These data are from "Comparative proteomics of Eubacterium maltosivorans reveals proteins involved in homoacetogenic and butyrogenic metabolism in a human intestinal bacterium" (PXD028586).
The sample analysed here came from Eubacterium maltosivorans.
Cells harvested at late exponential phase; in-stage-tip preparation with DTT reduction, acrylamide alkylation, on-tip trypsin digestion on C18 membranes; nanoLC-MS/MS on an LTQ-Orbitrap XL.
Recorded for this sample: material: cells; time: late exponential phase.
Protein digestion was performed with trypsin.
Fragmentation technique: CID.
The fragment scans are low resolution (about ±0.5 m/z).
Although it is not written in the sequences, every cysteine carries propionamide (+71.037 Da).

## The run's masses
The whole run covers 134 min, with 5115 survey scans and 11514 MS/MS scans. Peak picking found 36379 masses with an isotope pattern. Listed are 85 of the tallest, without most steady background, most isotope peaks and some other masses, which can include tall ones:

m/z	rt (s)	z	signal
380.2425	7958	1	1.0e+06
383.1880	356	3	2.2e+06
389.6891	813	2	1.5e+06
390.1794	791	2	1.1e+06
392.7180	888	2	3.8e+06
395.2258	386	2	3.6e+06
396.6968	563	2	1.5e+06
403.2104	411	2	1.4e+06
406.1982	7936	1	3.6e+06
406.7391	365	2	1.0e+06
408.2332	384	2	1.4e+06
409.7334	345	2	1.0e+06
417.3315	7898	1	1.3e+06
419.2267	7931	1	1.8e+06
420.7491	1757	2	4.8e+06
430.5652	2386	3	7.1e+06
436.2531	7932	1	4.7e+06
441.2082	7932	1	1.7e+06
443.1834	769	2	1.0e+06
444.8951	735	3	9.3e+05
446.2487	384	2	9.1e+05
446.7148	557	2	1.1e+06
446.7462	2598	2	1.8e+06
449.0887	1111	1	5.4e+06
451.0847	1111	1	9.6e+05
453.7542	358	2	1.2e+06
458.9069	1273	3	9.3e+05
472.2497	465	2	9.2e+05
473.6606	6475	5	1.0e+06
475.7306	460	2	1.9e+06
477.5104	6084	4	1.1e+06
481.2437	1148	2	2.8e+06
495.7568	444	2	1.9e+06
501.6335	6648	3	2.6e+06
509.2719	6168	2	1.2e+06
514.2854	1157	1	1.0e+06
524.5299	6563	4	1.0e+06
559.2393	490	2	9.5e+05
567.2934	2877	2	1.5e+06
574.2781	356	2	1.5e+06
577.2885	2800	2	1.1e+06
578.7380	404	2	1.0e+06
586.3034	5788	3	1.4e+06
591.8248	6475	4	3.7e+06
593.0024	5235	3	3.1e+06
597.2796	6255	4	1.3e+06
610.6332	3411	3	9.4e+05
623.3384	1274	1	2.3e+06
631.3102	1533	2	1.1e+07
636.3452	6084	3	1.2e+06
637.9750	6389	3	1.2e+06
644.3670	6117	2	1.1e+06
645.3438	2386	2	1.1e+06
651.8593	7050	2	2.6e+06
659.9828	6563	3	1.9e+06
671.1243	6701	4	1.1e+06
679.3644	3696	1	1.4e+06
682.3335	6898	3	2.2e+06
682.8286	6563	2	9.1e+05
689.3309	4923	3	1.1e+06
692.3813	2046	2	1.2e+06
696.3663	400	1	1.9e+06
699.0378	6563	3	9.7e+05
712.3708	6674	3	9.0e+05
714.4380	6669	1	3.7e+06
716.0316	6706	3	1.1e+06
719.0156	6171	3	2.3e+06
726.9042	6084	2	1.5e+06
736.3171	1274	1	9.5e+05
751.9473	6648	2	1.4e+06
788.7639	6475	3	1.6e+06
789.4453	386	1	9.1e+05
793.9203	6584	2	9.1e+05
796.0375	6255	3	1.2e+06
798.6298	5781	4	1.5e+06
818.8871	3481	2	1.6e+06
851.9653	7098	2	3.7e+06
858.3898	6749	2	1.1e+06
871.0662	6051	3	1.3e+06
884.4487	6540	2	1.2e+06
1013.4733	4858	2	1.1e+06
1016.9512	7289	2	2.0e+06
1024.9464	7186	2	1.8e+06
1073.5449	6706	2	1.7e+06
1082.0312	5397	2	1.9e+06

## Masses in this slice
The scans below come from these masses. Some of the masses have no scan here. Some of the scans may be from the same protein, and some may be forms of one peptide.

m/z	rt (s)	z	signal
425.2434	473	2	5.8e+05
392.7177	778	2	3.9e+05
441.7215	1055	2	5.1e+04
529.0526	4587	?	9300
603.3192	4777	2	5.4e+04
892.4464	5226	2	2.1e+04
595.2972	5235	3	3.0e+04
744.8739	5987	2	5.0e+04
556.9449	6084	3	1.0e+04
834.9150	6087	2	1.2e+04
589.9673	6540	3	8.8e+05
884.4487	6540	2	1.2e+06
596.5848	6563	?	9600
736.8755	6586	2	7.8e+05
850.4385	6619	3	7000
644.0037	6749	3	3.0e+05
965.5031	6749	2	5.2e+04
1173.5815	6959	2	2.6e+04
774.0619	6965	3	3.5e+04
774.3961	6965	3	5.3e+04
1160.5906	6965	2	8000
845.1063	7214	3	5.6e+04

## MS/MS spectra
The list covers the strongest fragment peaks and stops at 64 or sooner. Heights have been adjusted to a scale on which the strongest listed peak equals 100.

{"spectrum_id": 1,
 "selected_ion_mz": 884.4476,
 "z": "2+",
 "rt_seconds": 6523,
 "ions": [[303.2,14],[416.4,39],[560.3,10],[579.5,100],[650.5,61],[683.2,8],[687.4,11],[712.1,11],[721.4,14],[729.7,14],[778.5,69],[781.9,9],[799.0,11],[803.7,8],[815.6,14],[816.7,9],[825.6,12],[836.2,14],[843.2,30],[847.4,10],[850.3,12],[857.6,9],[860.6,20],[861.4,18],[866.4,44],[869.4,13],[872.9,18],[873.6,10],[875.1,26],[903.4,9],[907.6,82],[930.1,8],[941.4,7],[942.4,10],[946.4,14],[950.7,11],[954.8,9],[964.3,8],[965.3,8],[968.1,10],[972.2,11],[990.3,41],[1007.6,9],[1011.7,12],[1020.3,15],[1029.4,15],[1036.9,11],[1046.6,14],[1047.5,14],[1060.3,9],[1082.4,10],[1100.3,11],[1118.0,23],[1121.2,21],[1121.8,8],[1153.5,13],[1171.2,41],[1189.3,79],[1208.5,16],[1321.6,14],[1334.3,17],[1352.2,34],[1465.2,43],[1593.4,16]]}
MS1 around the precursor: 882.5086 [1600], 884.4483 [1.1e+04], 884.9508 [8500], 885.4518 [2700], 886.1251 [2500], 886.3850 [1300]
Ion assignments: 303.2 is y2, 416.4 is y3, 560.3 is b5, 579.5 is y4, 650.5 is y5, 721.4 is y6, 778.5 is y7, 843.2 is b8-H2O, 907.6 is y8, 990.3 is b9, 1020.3 is y9, 1029.4 is b10-H2O, 1047.5 is b10, 1100.3 is b11-H2O, 1189.3 is b12, 1208.5 is y11, 1321.6 is y12
Top hit: VSEMLSTLEGAAYIQR (99%)

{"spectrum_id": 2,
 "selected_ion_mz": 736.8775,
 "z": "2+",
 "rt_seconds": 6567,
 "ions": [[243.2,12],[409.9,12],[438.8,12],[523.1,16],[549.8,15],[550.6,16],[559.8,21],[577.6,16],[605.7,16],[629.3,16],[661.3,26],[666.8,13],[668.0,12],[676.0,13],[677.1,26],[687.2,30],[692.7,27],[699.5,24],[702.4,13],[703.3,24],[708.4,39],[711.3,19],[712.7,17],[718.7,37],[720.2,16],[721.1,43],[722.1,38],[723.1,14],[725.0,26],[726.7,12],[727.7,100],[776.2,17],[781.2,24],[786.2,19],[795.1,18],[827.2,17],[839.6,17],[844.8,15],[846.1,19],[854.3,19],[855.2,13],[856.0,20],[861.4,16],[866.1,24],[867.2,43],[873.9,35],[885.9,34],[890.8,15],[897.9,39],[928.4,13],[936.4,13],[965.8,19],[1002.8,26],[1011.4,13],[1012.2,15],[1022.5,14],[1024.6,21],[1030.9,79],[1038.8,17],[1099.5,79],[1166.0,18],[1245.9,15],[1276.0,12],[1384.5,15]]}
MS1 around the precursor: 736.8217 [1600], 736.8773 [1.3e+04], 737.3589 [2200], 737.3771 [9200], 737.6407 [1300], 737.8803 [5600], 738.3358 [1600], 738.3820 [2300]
Ion assignments: 243.2 is b2-H2O, 550.6 is y9++, 727.7 is precursor-H2O++, 839.6 is y7, 1002.8 is y8, 1099.5 is y9
Top hit: EMIPYYPLGVYK (90%)

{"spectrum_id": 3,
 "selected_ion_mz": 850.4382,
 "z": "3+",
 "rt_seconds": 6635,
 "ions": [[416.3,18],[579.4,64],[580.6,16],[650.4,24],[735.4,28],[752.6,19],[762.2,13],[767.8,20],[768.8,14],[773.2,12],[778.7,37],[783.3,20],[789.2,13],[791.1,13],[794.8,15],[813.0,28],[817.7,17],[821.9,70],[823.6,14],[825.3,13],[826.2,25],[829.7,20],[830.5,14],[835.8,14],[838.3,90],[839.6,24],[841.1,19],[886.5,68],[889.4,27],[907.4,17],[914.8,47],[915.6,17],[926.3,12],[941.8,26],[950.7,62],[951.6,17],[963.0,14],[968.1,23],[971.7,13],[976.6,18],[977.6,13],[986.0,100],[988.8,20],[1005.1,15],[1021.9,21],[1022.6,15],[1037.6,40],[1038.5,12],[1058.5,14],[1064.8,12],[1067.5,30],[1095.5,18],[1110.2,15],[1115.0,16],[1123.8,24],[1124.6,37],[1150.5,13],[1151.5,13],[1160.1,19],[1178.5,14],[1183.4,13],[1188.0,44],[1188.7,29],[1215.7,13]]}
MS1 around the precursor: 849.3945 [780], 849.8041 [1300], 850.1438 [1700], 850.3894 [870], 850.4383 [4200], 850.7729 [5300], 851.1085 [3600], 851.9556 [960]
Against scan 1, this peptide measures about 781.41 Da heavier. The peaks in common include that scan's y3, y4, y5, y7 and y8.
Ion assignments: 416.3 is y3, 579.4 is y4, 580.6 is y4 isotope, 650.4 is y5, 778.7 is y7, 813.0 is y22+++ or b15-H2O++, 821.9 is b15++, 886.5 is b16++, 907.4 is y8, 914.8 is b17++, 950.7 is b18++, 986.0 is b19++, 1067.5 is b20++, 1188.0 is b22++
Top hit: IDGNPIRVSEM(ox)LSTLEGAAYIQR (90%)

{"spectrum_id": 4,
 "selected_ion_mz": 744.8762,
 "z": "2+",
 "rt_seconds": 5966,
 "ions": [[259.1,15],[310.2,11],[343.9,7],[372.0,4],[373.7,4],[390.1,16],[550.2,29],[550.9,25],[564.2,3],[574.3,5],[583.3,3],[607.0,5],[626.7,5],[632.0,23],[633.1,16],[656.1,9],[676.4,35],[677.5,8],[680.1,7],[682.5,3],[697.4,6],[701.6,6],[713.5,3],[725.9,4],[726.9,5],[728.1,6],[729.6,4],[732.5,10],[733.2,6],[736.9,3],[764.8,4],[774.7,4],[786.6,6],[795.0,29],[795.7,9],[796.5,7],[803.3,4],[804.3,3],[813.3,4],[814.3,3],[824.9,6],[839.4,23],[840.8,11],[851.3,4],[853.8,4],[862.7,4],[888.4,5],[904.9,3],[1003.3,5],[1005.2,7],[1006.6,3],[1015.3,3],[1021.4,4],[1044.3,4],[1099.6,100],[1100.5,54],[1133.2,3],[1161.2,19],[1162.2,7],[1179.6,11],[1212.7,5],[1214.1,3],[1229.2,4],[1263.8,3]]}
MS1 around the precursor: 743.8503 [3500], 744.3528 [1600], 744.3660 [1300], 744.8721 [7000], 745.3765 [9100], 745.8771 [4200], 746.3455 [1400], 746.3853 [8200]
Relative to scan 2, the neutral mass is about 16.00 Da heavier. Recurring here: scan 2's y7, y9 and y9++.
Ion assignments: 259.1 is b2-H2O, 310.2 is y2, 390.1 is b3, 550.2 is y9++, 607.0 is y10++, 676.4 is y6, 677.5 is y6 isotope, 813.3 is b6, 839.4 is y7, 1099.6 is y9, 1100.5 is y9 isotope, 1179.6 is b10, 1212.7 is y10
Top hit: EM(ox)IPYYPLGVYK (99%)

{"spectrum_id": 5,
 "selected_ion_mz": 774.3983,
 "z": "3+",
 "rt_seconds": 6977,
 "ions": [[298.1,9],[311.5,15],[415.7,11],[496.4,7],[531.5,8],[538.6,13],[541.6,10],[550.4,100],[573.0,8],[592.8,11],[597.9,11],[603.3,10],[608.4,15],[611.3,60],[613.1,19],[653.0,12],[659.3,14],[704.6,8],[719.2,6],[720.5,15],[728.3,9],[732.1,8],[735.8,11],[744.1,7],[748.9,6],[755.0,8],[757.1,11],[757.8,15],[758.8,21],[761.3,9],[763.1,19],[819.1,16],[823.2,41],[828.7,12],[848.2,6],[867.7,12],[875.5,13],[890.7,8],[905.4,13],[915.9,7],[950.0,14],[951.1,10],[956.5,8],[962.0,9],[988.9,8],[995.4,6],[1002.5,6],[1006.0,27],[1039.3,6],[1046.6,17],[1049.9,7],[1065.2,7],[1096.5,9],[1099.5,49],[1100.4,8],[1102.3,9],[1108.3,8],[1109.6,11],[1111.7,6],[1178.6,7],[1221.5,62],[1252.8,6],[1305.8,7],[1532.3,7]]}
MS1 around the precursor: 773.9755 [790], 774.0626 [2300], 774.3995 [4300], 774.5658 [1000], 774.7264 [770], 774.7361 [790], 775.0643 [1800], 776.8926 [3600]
Ion assignments: 550.4 is y9++, 611.3 is b10++, 659.3 is y6-NH3, 720.5 is b6, 823.2 is b13++, 848.2 is b7, 956.5 is b16++, 995.4 is y16++, 1002.5 is y8, 1006.0 is b17++, 1099.5 is y9, 1100.4 is y9 isotope, 1108.3 is b9, 1221.5 is b10
Top hit: AMQFIEKEMIPYYPLGVYK via the M+1 peak (99%)

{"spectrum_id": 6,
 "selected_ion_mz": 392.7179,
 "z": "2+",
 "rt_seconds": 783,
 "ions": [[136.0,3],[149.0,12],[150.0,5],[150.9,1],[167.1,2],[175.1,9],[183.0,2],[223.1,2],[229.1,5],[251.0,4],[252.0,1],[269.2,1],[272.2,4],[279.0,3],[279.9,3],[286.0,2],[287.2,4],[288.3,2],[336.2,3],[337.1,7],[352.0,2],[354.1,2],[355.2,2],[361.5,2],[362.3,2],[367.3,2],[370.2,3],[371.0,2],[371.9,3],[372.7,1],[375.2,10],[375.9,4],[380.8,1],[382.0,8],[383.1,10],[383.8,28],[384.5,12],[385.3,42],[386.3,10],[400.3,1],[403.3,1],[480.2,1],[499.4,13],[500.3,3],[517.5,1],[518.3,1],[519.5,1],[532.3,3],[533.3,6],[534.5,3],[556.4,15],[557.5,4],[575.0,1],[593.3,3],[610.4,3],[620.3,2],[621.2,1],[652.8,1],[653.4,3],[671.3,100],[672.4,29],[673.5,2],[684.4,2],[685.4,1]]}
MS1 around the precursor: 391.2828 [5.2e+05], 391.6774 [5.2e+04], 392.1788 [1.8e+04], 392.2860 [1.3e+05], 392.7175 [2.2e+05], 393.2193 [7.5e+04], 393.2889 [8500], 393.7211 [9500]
Ion assignments: 175.1 is y1, 229.1 is b2, 336.2 is y6++, 382.0 is b4-H2O, 383.1 is b4-NH3, 383.8 is precursor-H2O++, 385.3 is y3, 386.3 is y3 isotope, 499.4 is y4, 500.3 is y4 isotope, 556.4 is y5, 557.5 is y5 isotope, 593.3 is b6-NH3, 610.4 is b6, 653.4 is y6-H2O, 671.3 is y6, 672.4 is y6 isotope
Top hit: IDGNPIR (99%)

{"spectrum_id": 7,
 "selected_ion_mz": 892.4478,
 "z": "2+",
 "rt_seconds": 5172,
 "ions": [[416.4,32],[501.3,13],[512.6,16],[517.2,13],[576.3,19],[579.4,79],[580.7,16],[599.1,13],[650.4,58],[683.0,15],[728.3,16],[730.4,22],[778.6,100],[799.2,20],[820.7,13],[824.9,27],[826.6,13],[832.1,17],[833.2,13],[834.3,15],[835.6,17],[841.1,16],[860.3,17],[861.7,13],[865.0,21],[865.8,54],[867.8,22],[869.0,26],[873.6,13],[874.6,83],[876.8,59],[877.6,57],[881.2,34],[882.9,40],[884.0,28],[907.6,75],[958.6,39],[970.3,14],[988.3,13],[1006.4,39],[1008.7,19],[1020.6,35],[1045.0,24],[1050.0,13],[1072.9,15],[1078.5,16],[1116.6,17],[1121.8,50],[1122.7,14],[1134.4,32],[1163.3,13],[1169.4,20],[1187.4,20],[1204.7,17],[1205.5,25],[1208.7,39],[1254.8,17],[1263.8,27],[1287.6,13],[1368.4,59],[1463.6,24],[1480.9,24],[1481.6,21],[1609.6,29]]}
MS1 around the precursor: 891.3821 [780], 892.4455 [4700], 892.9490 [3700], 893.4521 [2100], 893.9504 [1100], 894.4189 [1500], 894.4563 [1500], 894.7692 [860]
Compared with scan 1, this peptide measures about 16.00 Da heavier. Recurring here: scan 1's y3, y4, y5, y7, y8, y9 and y11. Shifted by that mass: that scan's b5 to 576.3, b9 to 1006.4, b12 to 1205.5.
Ion assignments: 416.4 is y3, 576.3 is b5, 579.4 is y4, 650.4 is y5, 778.6 is y7, 907.6 is y8, 1006.4 is b9, 1020.6 is y9, 1116.6 is b11-H2O, 1121.8 is y10, 1122.7 is y10 isotope, 1134.4 is b11, 1205.5 is b12, 1208.7 is y11, 1481.6 is b14
Top hit: VSEM(ox)LSTLEGAAYIQR (99%)

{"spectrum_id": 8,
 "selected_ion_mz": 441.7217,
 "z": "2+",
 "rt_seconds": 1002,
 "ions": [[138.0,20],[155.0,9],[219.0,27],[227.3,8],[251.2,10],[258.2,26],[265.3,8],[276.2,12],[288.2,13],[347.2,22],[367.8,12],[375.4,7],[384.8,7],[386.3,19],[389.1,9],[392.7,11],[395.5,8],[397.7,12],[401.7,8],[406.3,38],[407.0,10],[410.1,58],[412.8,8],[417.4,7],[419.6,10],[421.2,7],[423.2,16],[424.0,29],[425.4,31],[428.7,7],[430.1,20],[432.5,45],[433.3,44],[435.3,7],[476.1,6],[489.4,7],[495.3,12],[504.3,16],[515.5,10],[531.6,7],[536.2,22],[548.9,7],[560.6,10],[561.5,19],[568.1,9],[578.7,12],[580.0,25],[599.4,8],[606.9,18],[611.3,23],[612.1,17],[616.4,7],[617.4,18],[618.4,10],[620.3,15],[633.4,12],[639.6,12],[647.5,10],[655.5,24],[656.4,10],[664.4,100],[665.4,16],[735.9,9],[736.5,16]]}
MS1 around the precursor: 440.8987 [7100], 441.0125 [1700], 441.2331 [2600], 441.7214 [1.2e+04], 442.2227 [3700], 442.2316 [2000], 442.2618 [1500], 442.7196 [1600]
Ion assignments: 219.0 is b2, 258.2 is y2-H2O, 276.2 is y2, 347.2 is b3, 389.1 is y3, 406.3 is y6++, 432.5 is precursor-H2O++, 476.1 is b4-H2O, 536.2 is y4, 664.4 is y5, 665.4 is y5 isotope
Top hit: AM(ox)QFIEK (99%)

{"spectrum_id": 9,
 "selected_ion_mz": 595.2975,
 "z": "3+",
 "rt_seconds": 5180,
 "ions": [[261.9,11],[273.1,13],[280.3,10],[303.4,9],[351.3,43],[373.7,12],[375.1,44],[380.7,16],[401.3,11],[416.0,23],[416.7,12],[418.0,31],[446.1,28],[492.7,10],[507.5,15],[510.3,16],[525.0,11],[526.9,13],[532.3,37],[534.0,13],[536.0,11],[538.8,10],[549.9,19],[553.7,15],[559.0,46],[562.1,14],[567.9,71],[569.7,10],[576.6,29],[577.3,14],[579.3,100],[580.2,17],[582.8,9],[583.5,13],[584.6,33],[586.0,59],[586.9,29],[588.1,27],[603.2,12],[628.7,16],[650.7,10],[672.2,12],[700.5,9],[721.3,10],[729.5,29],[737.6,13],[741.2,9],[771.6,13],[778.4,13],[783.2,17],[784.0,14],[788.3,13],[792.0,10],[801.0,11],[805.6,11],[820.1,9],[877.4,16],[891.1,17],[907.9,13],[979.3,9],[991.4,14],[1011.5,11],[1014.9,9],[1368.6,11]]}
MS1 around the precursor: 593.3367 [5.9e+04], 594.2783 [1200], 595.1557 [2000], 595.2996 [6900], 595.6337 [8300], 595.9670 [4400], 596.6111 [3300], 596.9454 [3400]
Against scan 1, the neutral mass is about 15.99 Da heavier. The peaks in common include scan 1's y4, y6 and y7.
Ion assignments: 532.3 is b10++, 559.0 is b11-H2O++, 567.9 is b11++, 579.3 is y4, 580.2 is y4 isotope, 603.2 is b12++, 721.3 is y6, 741.2 is b14++, 778.4 is y7, 805.6 is b15++, 877.4 is b8, 1368.6 is b13
Top hit: VSEM(ox)LSTLEGAAYIQR (99%)

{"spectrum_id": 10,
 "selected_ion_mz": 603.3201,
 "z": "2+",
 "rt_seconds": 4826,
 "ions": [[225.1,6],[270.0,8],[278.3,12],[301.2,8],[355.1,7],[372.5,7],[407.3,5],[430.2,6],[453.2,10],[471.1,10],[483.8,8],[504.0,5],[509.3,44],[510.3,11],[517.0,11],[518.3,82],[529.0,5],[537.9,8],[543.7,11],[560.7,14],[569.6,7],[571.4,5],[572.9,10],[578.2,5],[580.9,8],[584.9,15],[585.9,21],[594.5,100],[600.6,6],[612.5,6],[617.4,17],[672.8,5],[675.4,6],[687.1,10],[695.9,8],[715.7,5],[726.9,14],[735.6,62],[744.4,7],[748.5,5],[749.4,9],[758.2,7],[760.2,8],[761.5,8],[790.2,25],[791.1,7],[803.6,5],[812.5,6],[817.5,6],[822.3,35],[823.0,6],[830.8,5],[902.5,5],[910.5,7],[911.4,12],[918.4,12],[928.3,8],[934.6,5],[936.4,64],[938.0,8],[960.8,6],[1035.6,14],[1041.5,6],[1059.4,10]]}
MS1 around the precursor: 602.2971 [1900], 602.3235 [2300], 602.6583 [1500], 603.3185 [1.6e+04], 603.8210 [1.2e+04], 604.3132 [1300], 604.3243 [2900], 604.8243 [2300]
Ion assignments: 270.0 is b3, 278.3 is y2, 453.2 is b5-H2O, 471.1 is b5, 509.3 is y9-H2O++, 518.3 is y9++, 594.5 is precursor-H2O++, 735.6 is y6, 812.5 is b8-NH3, 822.3 is y7, 910.5 is b9-H2O, 911.4 is b9-NH3, 918.4 is y8-H2O, 928.3 is b9, 936.4 is y8, 1035.6 is y9, 1041.5 is b10-H2O, 1059.4 is b10
Top hit: VAVNSPFNVMK (99%)

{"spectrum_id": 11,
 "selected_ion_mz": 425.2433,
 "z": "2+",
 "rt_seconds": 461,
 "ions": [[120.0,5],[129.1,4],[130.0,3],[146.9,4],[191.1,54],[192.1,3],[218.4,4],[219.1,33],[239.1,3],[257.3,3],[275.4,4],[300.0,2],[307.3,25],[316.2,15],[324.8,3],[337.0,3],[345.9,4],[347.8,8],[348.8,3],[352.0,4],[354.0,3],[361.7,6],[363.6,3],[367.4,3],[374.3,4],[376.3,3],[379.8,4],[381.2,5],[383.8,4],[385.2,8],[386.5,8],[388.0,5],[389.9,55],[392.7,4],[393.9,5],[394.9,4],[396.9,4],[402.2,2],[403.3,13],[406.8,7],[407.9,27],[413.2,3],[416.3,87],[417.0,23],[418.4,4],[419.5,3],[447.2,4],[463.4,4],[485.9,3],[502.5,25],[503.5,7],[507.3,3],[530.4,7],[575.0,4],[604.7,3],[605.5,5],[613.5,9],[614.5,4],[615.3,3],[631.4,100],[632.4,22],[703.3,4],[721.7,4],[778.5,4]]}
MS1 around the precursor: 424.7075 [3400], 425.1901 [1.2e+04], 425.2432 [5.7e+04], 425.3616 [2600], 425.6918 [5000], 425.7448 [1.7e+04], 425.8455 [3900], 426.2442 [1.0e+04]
Ion assignments: 120.0 is imm. F, 129.1 is y1-H2O, 191.1 is a2, 219.1 is b2, 275.4 is y2, 307.3 is y5-H2O++, 316.2 is y5++, 385.2 is y3-H2O, 389.9 is y6++, 403.3 is y3, 416.3 is precursor-H2O++, 447.2 is b4, 502.5 is y4, 503.5 is y4 isotope, 631.4 is y5, 632.4 is y5 isotope, 703.3 is b6, 778.5 is y6
Top hit: AFEVQKK (99%)

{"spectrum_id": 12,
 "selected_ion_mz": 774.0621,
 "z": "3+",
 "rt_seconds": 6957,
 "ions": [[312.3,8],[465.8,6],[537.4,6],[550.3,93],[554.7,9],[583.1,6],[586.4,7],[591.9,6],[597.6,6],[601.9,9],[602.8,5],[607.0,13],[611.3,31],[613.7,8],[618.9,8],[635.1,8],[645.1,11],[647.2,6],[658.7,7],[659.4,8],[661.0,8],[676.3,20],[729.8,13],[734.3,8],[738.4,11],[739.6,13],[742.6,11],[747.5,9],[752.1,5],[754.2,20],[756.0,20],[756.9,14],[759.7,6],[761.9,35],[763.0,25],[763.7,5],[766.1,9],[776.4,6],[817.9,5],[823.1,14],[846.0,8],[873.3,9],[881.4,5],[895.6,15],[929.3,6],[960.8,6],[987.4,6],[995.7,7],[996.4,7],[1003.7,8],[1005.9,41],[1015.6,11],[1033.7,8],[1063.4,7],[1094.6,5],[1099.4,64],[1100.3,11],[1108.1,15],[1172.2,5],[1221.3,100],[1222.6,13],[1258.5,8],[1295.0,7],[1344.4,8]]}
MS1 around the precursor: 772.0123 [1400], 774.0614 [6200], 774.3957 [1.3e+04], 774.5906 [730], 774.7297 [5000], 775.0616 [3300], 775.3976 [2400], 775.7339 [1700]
Compared with scan 4, this peptide measures about 831.43 Da heavier. Shared peaks include scan 4's y6, y9, y9++ and y10++. Shifted by that mass: that scan's b3 to 1221.3 (b10 here).
Ion assignments: 550.3 is y9++, 554.7 is b9++, 607.0 is y10++, 611.3 is b10++, 659.4 is b11++, 676.3 is y6, 823.1 is b13++, 1005.9 is b17++, 1099.4 is y9, 1100.3 is y9 isotope, 1221.3 is b10
Top hit: AMQFIEKEMIPYYPLGVYK (90%)

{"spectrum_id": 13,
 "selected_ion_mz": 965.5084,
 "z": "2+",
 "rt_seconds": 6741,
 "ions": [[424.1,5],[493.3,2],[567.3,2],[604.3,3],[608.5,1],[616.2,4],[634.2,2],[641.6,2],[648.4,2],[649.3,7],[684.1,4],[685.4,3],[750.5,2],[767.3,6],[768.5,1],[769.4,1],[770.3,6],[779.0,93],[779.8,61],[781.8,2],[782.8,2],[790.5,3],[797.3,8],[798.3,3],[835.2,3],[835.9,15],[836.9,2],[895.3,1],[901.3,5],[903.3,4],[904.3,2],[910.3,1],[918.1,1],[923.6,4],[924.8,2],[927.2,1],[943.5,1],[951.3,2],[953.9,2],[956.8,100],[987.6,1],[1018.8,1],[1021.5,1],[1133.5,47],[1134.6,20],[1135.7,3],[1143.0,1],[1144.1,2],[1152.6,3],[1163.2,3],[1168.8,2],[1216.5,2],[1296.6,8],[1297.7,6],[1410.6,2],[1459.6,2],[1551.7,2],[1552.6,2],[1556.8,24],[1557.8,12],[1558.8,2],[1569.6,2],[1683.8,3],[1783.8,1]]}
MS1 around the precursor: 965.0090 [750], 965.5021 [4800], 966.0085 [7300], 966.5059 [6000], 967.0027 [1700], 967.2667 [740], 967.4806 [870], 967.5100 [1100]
Compared with scan 2, this peptide measures about 457.26 Da heavier. Moved by the same mass, divided by the ion's charge: scan 2's y7 to 1296.6 (y11 here), y8 to 1459.6 (y12 here), y9 to 1556.8 (y13 here), y9++ to 779.0 (y13++ here).
Ion assignments: 604.3 is y5, 616.2 is b5-H2O, 634.2 is b5, 750.5 is y6-NH3, 767.3 is y6, 768.5 is y6 isotope, 779.0 is y13++, 797.3 is b6, 798.3 is b6 isotope, 835.9 is y14++, 923.6 is y8, 924.8 is y8 isotope, 956.8 is precursor-H2O++, 1133.5 is y10, 1134.6 is y10 isotope, 1296.6 is y11, 1297.7 is y11 isotope, 1459.6 is y12, 1556.8 is y13, 1557.8 is y13 isotope, 1569.6 is b13
Top hit: EMIPYYPLGVYKDITK (99%)

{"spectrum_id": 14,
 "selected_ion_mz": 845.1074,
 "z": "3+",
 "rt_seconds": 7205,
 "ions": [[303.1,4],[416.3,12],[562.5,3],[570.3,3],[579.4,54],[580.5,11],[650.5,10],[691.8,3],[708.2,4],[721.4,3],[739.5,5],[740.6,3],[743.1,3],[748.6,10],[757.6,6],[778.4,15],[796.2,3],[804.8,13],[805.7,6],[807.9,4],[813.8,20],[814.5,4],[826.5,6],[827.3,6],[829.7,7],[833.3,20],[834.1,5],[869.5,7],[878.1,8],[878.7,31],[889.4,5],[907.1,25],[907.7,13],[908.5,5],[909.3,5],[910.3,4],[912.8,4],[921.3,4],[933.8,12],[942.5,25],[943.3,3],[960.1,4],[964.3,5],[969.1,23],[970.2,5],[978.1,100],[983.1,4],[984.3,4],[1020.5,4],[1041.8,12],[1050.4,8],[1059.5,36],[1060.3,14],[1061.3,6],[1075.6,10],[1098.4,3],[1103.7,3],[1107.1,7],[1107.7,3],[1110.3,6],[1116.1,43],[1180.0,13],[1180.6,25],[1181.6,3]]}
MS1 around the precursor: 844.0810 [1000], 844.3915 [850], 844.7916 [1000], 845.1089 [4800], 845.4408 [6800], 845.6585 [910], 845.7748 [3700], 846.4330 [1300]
Against scan 3, the neutral mass is about 15.99 Da lighter. The peaks in common include that scan's y3, y4, y5 and y7. Shifted by that mass, divided by the ion's charge: that scan's b15++ to 813.8, b16++ to 878.7, b17++ to 907.1, b18++ to 942.5, b19++ to 978.1.
Ion assignments: 416.3 is y3, 579.4 is y4, 580.5 is y4 isotope, 650.5 is y5, 721.4 is y6, 748.6 is b7-H2O or b14-H2O++, 757.6 is b14++, 778.4 is y7, 813.8 is b15++, 878.7 is b16++, 907.1 is b17++, 933.8 is b18-H2O++, 942.5 is b18++, 969.1 is b19-H2O++, 978.1 is b19++, 1020.5 is y9, 1059.5 is b20++, 1103.7 is y10-H2O, 1116.1 is b21++, 1180.6 is b22++
Top hit: IDGNPIRVSEMLSTLEGAAYIQR (90%)

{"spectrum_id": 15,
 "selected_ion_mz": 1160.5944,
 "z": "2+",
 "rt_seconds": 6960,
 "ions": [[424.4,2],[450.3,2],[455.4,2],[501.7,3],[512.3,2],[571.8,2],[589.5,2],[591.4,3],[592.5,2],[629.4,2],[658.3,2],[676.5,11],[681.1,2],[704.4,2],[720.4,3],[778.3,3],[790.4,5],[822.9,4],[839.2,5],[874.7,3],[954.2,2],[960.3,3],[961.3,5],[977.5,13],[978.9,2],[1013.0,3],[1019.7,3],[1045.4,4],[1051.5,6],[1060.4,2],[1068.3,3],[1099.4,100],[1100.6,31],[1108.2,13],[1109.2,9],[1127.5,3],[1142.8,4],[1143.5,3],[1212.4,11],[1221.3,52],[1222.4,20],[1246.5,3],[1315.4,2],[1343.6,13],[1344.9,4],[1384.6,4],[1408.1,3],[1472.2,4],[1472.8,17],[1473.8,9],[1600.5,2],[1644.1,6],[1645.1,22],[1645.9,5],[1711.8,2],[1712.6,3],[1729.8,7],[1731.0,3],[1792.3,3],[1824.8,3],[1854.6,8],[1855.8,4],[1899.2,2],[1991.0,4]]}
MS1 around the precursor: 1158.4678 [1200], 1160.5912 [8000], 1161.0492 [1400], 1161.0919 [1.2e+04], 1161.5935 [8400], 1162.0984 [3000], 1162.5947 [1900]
Same neutral mass as scan 12, at another charge and at about the same time. The peaks in common include that scan's b10, y6 and y9.
Ion assignments: 591.4 is b5, 658.3 is y6-H2O, 676.5 is y6, 839.2 is y7, 960.3 is b8-NH3, 977.5 is b8, 1099.4 is y9, 1100.6 is y9 isotope, 1108.2 is b9, 1109.2 is b9 isotope, 1212.4 is y10, 1221.3 is b10, 1222.4 is b10 isotope, 1343.6 is y11, 1472.8 is y12, 1473.8 is y12 isotope, 1711.8 is y14-H2O, 1729.8 is y14, 1731.0 is y14 isotope, 1824.8 is y15-H2O, 1854.6 is b15, 1855.8 is b15 isotope
Top hit: AMQFIEKEMIPYYPLGVYK (99%)

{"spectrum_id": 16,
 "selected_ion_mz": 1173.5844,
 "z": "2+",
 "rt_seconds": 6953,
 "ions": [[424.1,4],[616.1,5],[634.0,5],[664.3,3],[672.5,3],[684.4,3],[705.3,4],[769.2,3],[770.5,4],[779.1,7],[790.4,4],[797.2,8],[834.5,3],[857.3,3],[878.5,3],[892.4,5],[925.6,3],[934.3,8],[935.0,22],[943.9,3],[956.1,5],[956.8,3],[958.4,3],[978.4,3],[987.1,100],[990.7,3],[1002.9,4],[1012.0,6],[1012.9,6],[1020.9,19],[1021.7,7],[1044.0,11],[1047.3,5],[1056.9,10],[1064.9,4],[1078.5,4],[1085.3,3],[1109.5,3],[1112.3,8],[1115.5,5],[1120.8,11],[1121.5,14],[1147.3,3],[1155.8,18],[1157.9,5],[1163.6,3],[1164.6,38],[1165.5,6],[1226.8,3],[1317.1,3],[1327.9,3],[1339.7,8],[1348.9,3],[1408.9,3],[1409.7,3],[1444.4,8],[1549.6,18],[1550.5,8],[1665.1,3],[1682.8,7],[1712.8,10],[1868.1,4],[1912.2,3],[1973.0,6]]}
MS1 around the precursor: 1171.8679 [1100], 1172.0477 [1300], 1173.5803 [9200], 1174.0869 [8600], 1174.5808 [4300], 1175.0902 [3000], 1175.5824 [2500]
Against scan 13, the neutral mass is about 416.15 Da heavier. Shared peaks include scan 13's b6. Moved by the same mass, divided by the ion's charge: scan 13's y8 to 1339.7 (y12 here), y10 to 1549.6 (y14 here), y11 to 1712.8 (y15 here), y13 to 1973.0 (y17 here), y13++ to 987.1 (y17++ here).
Ion assignments: 616.1 is b5-H2O, 664.3 is y6, 769.2 is a6, 797.2 is b6, 892.4 is y8, 987.1 is y17++, 1020.9 is b17++, 1044.0 is y18++, 1056.9 is b18++, 1112.3 is b19-H2O++, 1121.5 is b19++, 1163.6 is b10, 1164.6 is precursor-H2O++, 1339.7 is y12, 1549.6 is y14, 1550.5 is y14 isotope, 1682.8 is b14, 1712.8 is y15, 1973.0 is y17
Top hit: EMIPYYPLGVYKDITKEAES (99%)

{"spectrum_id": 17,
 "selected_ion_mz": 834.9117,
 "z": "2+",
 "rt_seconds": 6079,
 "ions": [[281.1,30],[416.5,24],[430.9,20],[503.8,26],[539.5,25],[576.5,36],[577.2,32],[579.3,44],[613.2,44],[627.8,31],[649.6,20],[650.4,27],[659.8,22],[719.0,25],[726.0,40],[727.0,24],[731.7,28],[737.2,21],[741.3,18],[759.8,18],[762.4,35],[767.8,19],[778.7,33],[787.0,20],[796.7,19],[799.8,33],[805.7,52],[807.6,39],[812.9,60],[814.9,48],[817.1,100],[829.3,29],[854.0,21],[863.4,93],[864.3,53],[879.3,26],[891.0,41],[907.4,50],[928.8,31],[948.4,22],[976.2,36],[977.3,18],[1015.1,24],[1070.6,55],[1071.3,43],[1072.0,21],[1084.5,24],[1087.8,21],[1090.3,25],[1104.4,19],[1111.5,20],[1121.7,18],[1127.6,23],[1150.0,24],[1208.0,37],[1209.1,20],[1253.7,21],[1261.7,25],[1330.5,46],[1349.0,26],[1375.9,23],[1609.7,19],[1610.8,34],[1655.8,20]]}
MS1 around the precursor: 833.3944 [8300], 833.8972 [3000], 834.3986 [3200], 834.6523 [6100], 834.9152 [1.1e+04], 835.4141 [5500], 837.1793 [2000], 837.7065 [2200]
Against scan 1, the neutral mass is about 99.07 Da lighter. The peaks in common include that scan's y3, y4, y5, y7 and y8. Moved by the same mass: that scan's b10 to 948.4 (b9 here), b12 to 1090.3 (b11 here).
Ion assignments: 416.5 is y3, 579.3 is y4, 650.4 is y5, 762.4 is b7, 778.7 is y7, 907.4 is y8, 948.4 is b9, 1090.3 is b11, 1121.7 is y10, 1253.7 is b12
Top hit: SEMLSTLEGAAYIQR (99%)

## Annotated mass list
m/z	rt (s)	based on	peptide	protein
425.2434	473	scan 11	AFEVQKK	2-oxoglutarate oxidoreductase (A0A4V1GMI4)
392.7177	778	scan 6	IDGNPIR	2-oxoglutarate oxidoreductase (A0A4V1GMI4)
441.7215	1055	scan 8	AM(ox)QFIEK	2-oxoglutarate oxidoreductase (A0A4V1GMI4)
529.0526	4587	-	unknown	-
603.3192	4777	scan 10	VAVNSPFNVMK	2-oxoglutarate oxidoreductase (A0A4V1GMI4)
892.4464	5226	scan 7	VSEM(ox)LSTLEGAAYIQR	2-oxoglutarate oxidoreductase (A0A4V1GMI4)
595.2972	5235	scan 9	VSEM(ox)LSTLEGAAYIQR	2-oxoglutarate oxidoreductase (A0A4V1GMI4)
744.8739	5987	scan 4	EM(ox)IPYYPLGVYK	2-oxoglutarate oxidoreductase (A0A4V1GMI4)
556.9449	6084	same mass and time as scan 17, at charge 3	SEMLSTLEGAAYIQR	2-oxoglutarate oxidoreductase (A0A4V1GMI4)
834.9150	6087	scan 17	SEMLSTLEGAAYIQR	2-oxoglutarate oxidoreductase (A0A4V1GMI4)
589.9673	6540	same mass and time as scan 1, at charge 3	VSEMLSTLEGAAYIQR	2-oxoglutarate oxidoreductase (A0A4V1GMI4)
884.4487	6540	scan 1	VSEMLSTLEGAAYIQR	2-oxoglutarate oxidoreductase (A0A4V1GMI4)
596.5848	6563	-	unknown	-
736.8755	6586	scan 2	EMIPYYPLGVYK	2-oxoglutarate oxidoreductase (A0A4V1GMI4)
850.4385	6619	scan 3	IDGNPIRVSEM(ox)LSTLEGAAYIQR	2-oxoglutarate oxidoreductase (A0A4V1GMI4)
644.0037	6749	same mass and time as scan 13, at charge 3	EMIPYYPLGVYKDITK	2-oxoglutarate oxidoreductase (A0A4V1GMI4)
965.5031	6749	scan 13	EMIPYYPLGVYKDITK	2-oxoglutarate oxidoreductase (A0A4V1GMI4)
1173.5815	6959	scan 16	EMIPYYPLGVYKDITKEAES	2-oxoglutarate oxidoreductase (A0A4V1GMI4)
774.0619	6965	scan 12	AMQFIEKEMIPYYPLGVYK	2-oxoglutarate oxidoreductase (A0A4V1GMI4)
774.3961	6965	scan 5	AMQFIEKEMIPYYPLGVYK via the M+1 peak	2-oxoglutarate oxidoreductase (A0A4V1GMI4)
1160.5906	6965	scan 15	AMQFIEKEMIPYYPLGVYK	2-oxoglutarate oxidoreductase (A0A4V1GMI4)
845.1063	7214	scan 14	IDGNPIRVSEMLSTLEGAAYIQR	2-oxoglutarate oxidoreductase (A0A4V1GMI4)

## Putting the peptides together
- Scans 1, 2, 3, 4, 5, 6, 7, 8, 9, 10, 11, 12, 13, 14, 15, 16 and 17: 11 peptides of 2-oxoglutarate oxidoreductase (CPZ25_019425, A0A4V1GMI4). These scans cover residues 153-186, 194-200 and 224-250 of its 250 residues.